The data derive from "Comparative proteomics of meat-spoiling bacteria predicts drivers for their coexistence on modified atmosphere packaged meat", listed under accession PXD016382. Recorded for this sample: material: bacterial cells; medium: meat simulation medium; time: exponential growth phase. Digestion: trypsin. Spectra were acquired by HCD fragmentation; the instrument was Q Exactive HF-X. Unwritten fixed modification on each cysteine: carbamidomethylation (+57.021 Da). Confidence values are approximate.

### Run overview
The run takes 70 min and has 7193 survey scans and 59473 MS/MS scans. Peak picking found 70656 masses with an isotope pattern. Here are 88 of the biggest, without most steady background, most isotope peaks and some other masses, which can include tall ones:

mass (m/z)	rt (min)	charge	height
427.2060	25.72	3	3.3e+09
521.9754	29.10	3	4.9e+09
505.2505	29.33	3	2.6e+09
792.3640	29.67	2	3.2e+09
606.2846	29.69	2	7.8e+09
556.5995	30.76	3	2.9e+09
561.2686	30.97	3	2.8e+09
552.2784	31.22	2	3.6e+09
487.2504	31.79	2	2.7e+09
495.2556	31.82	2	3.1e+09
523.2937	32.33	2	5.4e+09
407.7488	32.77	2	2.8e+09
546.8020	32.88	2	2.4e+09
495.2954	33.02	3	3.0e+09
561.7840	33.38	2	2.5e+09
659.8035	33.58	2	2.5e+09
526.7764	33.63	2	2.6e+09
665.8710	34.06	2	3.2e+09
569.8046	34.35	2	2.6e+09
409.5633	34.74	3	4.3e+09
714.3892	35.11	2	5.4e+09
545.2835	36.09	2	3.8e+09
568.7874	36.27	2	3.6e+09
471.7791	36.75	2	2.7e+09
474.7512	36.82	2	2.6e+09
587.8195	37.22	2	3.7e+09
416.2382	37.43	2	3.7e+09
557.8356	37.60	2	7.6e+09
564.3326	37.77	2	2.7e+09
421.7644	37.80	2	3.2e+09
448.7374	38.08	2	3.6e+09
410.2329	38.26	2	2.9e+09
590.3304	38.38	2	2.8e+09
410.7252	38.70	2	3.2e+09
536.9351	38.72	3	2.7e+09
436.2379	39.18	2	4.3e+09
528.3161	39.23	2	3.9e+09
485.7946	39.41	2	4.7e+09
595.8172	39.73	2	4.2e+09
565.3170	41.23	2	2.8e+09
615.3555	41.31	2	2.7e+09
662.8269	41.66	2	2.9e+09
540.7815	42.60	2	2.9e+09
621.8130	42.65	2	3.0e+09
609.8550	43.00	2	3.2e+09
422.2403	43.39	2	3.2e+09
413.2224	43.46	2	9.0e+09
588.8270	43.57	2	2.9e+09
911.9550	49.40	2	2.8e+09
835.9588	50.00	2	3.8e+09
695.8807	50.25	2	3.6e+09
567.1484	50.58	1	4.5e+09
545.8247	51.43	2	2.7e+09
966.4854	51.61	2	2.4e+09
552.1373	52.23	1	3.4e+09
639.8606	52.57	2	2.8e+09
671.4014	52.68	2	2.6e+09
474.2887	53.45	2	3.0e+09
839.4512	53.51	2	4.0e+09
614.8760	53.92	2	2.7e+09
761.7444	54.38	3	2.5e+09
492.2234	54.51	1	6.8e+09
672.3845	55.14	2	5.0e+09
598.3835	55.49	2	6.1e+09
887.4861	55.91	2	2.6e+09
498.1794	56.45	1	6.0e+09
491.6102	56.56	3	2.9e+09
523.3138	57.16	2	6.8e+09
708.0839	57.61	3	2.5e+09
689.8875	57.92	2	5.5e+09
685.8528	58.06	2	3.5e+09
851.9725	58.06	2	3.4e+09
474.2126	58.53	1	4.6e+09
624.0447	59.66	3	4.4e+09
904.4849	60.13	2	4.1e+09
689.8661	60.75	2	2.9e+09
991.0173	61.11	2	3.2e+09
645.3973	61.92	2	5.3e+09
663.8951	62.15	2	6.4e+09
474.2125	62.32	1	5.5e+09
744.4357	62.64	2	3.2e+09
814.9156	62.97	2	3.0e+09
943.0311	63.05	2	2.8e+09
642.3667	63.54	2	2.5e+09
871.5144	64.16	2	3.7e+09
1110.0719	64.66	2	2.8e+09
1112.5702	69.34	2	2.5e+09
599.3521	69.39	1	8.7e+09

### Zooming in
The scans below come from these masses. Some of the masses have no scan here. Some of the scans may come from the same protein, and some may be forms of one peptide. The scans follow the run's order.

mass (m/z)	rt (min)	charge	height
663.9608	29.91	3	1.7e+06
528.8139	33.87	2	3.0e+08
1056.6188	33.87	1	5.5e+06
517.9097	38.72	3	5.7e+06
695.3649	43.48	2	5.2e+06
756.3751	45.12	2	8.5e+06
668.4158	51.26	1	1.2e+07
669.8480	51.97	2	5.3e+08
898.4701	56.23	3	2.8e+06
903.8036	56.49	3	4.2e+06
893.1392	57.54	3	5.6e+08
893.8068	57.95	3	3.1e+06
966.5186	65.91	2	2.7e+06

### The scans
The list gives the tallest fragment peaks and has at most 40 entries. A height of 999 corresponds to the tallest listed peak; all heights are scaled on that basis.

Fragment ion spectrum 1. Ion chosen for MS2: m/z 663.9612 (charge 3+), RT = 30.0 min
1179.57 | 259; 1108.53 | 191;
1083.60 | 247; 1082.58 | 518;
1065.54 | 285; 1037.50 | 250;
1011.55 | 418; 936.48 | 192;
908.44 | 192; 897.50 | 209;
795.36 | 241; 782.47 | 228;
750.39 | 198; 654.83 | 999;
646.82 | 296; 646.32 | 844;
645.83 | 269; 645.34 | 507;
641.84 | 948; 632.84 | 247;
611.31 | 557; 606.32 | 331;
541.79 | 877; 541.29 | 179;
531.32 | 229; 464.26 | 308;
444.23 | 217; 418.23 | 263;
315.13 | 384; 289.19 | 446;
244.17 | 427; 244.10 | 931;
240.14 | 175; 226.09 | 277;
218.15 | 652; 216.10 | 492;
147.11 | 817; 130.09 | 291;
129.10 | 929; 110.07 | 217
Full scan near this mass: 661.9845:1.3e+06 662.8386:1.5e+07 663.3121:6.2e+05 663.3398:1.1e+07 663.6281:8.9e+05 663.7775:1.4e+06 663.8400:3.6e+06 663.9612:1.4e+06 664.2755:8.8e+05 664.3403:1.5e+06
Peak identities: -
Ranked matches: unknown

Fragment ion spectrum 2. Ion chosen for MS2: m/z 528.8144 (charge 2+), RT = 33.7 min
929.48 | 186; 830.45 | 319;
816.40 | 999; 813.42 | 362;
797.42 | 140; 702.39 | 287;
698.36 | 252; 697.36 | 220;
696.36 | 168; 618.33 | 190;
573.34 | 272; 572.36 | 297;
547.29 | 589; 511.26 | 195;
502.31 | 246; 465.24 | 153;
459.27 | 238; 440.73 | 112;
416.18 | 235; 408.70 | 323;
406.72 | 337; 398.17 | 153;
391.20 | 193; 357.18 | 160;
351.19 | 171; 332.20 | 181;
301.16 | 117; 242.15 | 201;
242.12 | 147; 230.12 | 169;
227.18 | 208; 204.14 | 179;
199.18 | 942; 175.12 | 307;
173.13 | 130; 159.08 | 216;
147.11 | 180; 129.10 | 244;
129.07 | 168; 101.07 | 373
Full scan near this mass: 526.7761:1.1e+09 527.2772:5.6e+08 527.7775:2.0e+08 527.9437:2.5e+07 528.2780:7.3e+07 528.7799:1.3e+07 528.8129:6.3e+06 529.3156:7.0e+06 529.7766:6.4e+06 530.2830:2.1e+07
Peak identities: y1 147.11 | y2 204.14 | y3 332.20 | y5 502.31 | y6 573.34 | y7 702.39 | y8 830.45 | b2 227.18 | y1-H2O 129.10 | y8-NH3 813.42 | y8-H2O++ 406.72 | a2 199.18 | int. AGL 242.15 | immonium Q 101.07
Ranked matches:
1. LIQEAGLQGK (confident, 99%)
Protein: UDP-N-acetylenolpyruvoylglucosamine reductase (murB, A0A2R8A315)

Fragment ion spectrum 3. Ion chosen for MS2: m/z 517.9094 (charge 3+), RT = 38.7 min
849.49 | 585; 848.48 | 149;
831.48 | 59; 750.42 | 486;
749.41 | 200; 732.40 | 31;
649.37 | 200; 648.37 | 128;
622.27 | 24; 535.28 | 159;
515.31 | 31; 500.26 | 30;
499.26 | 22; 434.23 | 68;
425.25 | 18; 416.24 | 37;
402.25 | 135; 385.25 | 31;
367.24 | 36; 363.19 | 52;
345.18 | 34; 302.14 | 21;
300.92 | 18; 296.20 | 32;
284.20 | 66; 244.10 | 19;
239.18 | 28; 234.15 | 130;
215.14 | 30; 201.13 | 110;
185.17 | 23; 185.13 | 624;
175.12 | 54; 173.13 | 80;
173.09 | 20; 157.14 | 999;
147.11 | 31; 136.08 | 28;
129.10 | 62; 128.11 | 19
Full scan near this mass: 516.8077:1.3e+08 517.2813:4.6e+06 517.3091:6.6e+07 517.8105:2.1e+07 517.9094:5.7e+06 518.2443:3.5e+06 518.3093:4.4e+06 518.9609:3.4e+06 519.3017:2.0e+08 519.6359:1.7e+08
Peak identities: -
Ranked matches: no reliable match

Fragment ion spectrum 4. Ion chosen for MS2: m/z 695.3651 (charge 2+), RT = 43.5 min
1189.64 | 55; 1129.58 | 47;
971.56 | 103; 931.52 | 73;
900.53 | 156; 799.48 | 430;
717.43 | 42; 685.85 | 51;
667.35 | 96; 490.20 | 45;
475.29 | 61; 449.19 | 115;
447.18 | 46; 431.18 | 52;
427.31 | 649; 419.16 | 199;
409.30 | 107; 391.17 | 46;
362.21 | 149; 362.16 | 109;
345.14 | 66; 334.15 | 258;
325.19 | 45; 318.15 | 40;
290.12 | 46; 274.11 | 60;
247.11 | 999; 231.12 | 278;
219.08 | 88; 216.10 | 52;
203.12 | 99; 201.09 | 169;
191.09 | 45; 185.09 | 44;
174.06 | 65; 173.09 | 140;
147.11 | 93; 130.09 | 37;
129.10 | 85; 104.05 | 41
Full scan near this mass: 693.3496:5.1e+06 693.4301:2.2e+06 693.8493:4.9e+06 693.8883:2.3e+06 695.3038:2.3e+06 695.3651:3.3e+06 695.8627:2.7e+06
Peak identities: y1 147.11 | y3 362.21 | y4 475.29 | y7 799.48 | y8 900.53 | y9 971.56 | y10 1189.64 | b2 201.09 | b3 419.16 | b4 490.20 | y1-H2O 129.10 | y1-NH3 130.09 | a2 173.09 | a3 391.17 | int. PNL 325.19
Ranked matches:
1. AEW[+31.9898]ATPNLISQK (probable, 90%)
Protein: D-alanyl carrier protein (dltC, A0AAW8RFU2)

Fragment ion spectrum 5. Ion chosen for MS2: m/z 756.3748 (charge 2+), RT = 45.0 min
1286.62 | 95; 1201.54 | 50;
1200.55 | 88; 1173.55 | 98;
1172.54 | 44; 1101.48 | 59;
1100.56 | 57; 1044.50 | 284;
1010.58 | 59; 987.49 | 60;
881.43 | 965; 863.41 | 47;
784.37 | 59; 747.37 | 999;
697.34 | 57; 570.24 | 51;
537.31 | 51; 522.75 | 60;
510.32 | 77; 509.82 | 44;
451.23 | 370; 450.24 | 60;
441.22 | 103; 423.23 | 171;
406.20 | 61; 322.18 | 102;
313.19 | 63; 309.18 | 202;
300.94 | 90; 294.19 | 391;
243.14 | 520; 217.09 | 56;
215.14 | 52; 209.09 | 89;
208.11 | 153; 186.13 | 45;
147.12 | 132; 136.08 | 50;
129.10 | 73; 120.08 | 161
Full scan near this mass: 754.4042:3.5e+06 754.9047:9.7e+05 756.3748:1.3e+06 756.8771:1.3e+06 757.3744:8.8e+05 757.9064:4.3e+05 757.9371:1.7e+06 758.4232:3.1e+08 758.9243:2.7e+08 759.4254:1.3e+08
Peak identities: y1 147.12 | y2 294.19 | y5 537.31 | y6 697.34 | y7 784.37 | y8 881.43 | y8++ 441.22 | y9 1044.50 | y9++ 522.75 | y10 1173.55 | y11 1286.62 | y1-H2O 129.10 | y8-H2O 863.41 | b2-H2O 208.11 | b2-NH3 209.09 | b3-NH3 322.18 | b4-H2O 450.24 | b4-NH3 451.23 | b10-H2O 1101.48 | b11-H2O 1200.55 | b11-NH3 1201.54 | precursor-H2O++ 747.37 | int. LE-CO 215.14 | int. LE 243.14 | int. LEY 406.20 | immonium F 120.08 | immonium Y 136.08
Ranked matches:
1. QPLEYPSCGSVFK (confident, 99%)
Protein: UDP-N-acetylenolpyruvoylglucosamine reductase (murB, A0A2R8A315)

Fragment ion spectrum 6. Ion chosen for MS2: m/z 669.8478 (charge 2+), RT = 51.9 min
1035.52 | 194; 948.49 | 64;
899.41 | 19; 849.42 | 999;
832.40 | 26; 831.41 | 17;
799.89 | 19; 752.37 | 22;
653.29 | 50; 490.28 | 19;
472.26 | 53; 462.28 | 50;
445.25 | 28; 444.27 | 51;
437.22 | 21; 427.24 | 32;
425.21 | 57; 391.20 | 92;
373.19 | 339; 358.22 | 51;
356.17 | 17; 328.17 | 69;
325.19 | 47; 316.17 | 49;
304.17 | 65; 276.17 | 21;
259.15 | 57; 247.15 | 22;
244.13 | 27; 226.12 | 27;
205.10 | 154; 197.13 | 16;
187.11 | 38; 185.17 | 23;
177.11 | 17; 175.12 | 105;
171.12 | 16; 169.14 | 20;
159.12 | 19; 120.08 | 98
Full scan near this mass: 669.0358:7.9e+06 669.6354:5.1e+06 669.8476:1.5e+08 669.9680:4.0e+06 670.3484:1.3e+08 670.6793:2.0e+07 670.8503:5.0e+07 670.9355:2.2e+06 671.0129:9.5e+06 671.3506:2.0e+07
Peak identities: y1 175.12 | y3 437.22 | y5 653.29 | y6 752.37 | y7 849.42 | y7++ 425.21 | y8 948.49 | y9 1035.52 | b2 205.10 | b3 304.17 | b4 391.20 | b5 490.28 | y7-H2O 831.41 | y7-NH3 832.40 | b4-H2O 373.19 | b5-H2O 472.26 | a2 177.11 | a3 276.17 | a5 462.28 | int. VS-CO 159.12 | int. VP-CO 169.14 | int. VS 187.11 | int. VP 197.13 | int. GVS-H2O 226.12 | int. GVS 244.13 | immonium F 120.08
Ranked matches:
1. FGVSVPVSEFDR (confident, 99%)
Protein: D-alanyl carrier protein (dltC, A0AAW8RFU2)

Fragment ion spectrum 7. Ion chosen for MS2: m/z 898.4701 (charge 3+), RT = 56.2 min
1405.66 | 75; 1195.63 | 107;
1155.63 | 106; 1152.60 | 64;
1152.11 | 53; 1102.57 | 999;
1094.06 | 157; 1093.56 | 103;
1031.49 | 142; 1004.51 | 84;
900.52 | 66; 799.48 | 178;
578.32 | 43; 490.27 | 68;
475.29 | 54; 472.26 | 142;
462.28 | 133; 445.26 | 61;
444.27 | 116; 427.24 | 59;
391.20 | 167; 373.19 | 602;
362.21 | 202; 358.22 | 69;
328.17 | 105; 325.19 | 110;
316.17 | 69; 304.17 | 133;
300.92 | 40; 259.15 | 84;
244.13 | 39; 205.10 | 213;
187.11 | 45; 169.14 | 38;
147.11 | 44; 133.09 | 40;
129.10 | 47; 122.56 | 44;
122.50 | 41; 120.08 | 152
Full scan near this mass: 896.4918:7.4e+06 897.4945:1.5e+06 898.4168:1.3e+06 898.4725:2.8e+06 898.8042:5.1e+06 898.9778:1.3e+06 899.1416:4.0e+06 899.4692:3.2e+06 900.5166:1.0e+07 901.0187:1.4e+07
Peak identities: y1 147.11 | y3 362.21 | y4 475.29 | y7 799.48 | y8 900.52 | y17++ 1004.51 | y19++ 1102.57 | y20++ 1152.11 | y21++ 1195.63 | b2 205.10 | b3 304.17 | b4 391.20 | b5 490.27 | y1-H2O 129.10 | y10-H2O 1155.63 | y10-H2O++ 578.32 | y19-H2O++ 1093.56 | y19-NH3++ 1094.06 | b4-H2O 373.19 | b5-H2O 472.26 | a5 462.28 | int. VS 187.11 | int. GVS 244.13 | int. PNL 325.19 | immonium F 120.08
Ranked matches:
1. FGVSVPVSEFDRAEW[+15.9949]ATPNLISQK (unlikely, 35%)
2. another sequence or form (likely, 65%)
Protein: D-alanyl carrier protein (dltC, A0AAW8RFU2), if the peptide is right

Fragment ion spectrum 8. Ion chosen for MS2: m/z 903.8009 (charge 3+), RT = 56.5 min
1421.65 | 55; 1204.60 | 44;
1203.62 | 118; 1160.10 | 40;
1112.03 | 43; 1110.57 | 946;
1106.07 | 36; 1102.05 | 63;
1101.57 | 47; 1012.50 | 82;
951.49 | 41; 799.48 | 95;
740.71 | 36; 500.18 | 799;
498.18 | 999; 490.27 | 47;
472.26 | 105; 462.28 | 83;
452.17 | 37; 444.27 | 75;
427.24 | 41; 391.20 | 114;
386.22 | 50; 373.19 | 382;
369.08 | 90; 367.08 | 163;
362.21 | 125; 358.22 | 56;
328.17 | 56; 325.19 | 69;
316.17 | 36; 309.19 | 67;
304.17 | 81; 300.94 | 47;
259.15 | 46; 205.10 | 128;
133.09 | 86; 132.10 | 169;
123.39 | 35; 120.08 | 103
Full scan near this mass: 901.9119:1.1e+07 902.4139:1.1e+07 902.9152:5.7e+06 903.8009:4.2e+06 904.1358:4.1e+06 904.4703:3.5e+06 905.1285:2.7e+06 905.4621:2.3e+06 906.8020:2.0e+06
Peak identities: y3 362.21 | y7 799.48 | y17++ 1012.50 | y19++ 1110.57 | y20++ 1160.10 | y21++ 1203.62 | b2 205.10 | b3 304.17 | b4 391.20 | b5 490.27 | y19-H2O++ 1101.57 | y19-NH3++ 1102.05 | b4-H2O 373.19 | b5-H2O 472.26 | a5 462.28 | int. PNL 325.19 | immonium F 120.08
Ranked matches:
1. FGVSVPVSEFDRAEW[+31.9898]ATPNLISQK (unlikely, 35%)
2. another sequence or form (likely, 65%)
Protein: D-alanyl carrier protein (dltC, A0AAW8RFU2), if the peptide is right

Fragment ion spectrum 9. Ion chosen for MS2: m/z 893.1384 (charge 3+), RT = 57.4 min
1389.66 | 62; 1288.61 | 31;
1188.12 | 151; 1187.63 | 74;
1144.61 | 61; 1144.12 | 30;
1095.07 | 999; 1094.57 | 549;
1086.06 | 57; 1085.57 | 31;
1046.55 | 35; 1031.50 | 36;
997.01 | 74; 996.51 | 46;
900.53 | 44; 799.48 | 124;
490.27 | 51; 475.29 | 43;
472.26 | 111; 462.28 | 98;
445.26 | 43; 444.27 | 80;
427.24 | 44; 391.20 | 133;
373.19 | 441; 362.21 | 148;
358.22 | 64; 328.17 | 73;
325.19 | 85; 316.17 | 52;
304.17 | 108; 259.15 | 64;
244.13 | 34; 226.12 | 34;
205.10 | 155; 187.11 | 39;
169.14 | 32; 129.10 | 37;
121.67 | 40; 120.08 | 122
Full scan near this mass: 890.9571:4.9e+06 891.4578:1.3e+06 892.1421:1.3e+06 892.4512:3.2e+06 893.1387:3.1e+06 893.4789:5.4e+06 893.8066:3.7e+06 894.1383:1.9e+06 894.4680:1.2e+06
Relative to scan 6, this peptide measures about 1338.71 Da heavier. The peaks in common include scan 6's b2, b3, b4 and b5. Moved by the same mass, divided by the ion's charge: scan 6's y7++ to 1094.57 (y19++ here).
Peak identities: y3 362.21 | y4 475.29 | y7 799.48 | y8 900.53 | y17++ 996.51 | y19++ 1094.57 | b2 205.10 | b3 304.17 | b4 391.20 | b5 490.27 | y1-H2O 129.10 | y19-H2O++ 1085.57 | y19-NH3++ 1086.06 | b4-H2O 373.19 | b5-H2O 472.26 | a5 462.28 | int. VS 187.11 | int. GVS-H2O 226.12 | int. GVS 244.13 | int. PNL 325.19 | immonium F 120.08 | y17++ isotope 997.01 | y19++ isotope 1095.07
Ranked matches:
1. FGVSVPVSEFDRAEWATPNLISQK (probable, 90%)
Protein: D-alanyl carrier protein (dltC, A0AAW8RFU2)

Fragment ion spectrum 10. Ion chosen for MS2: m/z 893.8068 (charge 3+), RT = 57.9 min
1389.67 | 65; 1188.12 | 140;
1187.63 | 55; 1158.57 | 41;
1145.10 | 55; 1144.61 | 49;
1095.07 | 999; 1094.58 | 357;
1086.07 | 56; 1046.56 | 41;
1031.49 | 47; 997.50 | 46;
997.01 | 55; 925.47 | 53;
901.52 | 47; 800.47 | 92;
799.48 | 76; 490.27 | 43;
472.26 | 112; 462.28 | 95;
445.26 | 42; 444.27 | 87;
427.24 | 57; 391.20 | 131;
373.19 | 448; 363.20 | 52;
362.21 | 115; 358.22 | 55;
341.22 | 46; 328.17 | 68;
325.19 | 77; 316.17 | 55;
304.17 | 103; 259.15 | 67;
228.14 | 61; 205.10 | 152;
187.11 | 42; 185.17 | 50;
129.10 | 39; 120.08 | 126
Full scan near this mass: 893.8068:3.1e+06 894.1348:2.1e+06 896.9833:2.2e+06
Peak identities: y3 362.21 | y7 800.47 | y19++ 1095.07 | y21++ 1188.12 | b2 205.10 | b3 304.17 | b4 391.20 | b5 490.27 | y1-H2O 129.10 | b4-H2O 373.19 | b5-H2O 472.26 | a5 462.28 | int. VS 187.11 | immonium F 120.08
Ranked matches:
1. FGVSVPVSEFDRAEWATPN[+0.9840]LISQK isolated at M+1 (possible, 45%)
2. FGVSVPVSEFDRAEWATPNLISQK isolated at M+2 (unlikely, 10%)
3. another sequence or form (possible, 45%)
Either deamidation, or the instrument picked a heavier isotope.
Protein: D-alanyl carrier protein (dltC, A0AAW8RFU2), if the peptide is right

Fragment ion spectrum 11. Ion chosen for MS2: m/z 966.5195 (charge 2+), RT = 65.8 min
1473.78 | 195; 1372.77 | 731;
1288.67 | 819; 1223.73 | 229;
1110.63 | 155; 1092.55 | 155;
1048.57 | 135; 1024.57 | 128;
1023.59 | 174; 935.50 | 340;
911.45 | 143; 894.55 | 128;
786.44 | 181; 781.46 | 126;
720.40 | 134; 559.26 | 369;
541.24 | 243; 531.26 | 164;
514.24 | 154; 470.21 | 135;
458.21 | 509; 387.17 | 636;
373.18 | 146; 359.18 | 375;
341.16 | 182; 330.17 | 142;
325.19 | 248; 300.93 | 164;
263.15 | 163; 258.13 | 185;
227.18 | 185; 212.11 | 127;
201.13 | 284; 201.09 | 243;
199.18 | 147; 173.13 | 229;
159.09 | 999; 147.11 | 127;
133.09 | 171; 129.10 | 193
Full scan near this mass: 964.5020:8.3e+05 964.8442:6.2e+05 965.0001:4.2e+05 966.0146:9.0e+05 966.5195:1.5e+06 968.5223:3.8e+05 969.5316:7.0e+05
Peak identities: y2 263.15 | y6 720.40 | y8 935.50 | y12 1372.77 | b2 201.09 | b3 387.17 | b4 458.21 | b5 559.26 | b5-H2O 541.24 | a3 359.18 | a5 531.26 | int. IS-CO 173.13 | int. LI-CO 199.18 | int. IS 201.13 | int. PN 212.11 | int. LI 227.18 | int. WA 258.13 | int. PNL 325.19 | int. IES 330.17 | immonium W 159.09
Ranked matches:
1. AEWATPNLISQKIESLM isolated at M+1 (confident, 99%)
Protein: D-alanyl carrier protein (dltC, A0AAW8RFU2)

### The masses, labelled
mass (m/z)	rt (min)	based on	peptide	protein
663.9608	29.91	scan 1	unlabelled	-
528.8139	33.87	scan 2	LIQEAGLQGK	murB
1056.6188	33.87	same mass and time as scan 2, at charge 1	LIQEAGLQGK	murB
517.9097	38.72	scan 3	unlabelled	-
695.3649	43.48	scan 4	AEW[+31.9898]ATPNLISQK	dltC
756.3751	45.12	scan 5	QPLEYPSCGSVFK	murB
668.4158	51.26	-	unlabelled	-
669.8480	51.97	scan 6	FGVSVPVSEFDR	dltC
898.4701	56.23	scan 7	FGVSVPVSEFDRAEW[+15.9949]ATPNLISQK (only a guess)	dltC, if the peptide is right
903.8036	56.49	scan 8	FGVSVPVSEFDRAEW[+31.9898]ATPNLISQK (only a guess)	dltC, if the peptide is right
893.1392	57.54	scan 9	FGVSVPVSEFDRAEWATPNLISQK	dltC
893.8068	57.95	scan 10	FGVSVPVSEFDRAEWATPN[+0.9840]LISQK isolated at M+1 (only a guess)	dltC, if the peptide is right
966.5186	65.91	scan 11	AEWATPNLISQKIESLM isolated at M+1	dltC

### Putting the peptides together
- Scans 2 and 5: 2 peptides of UDP-N-acetylenolpyruvoylglucosamine reductase (murB, A0A2R8A315). These scans cover residues 213-225 and 235-244 of its 302 residues.
- Scans 4, 6, 9 and 11: 4 peptides of D-alanyl carrier protein (dltC, A0AAW8RFU2). These scans cover residues 50-78 of its 78 residues. Scans 7, 8 and 10 may belong here too.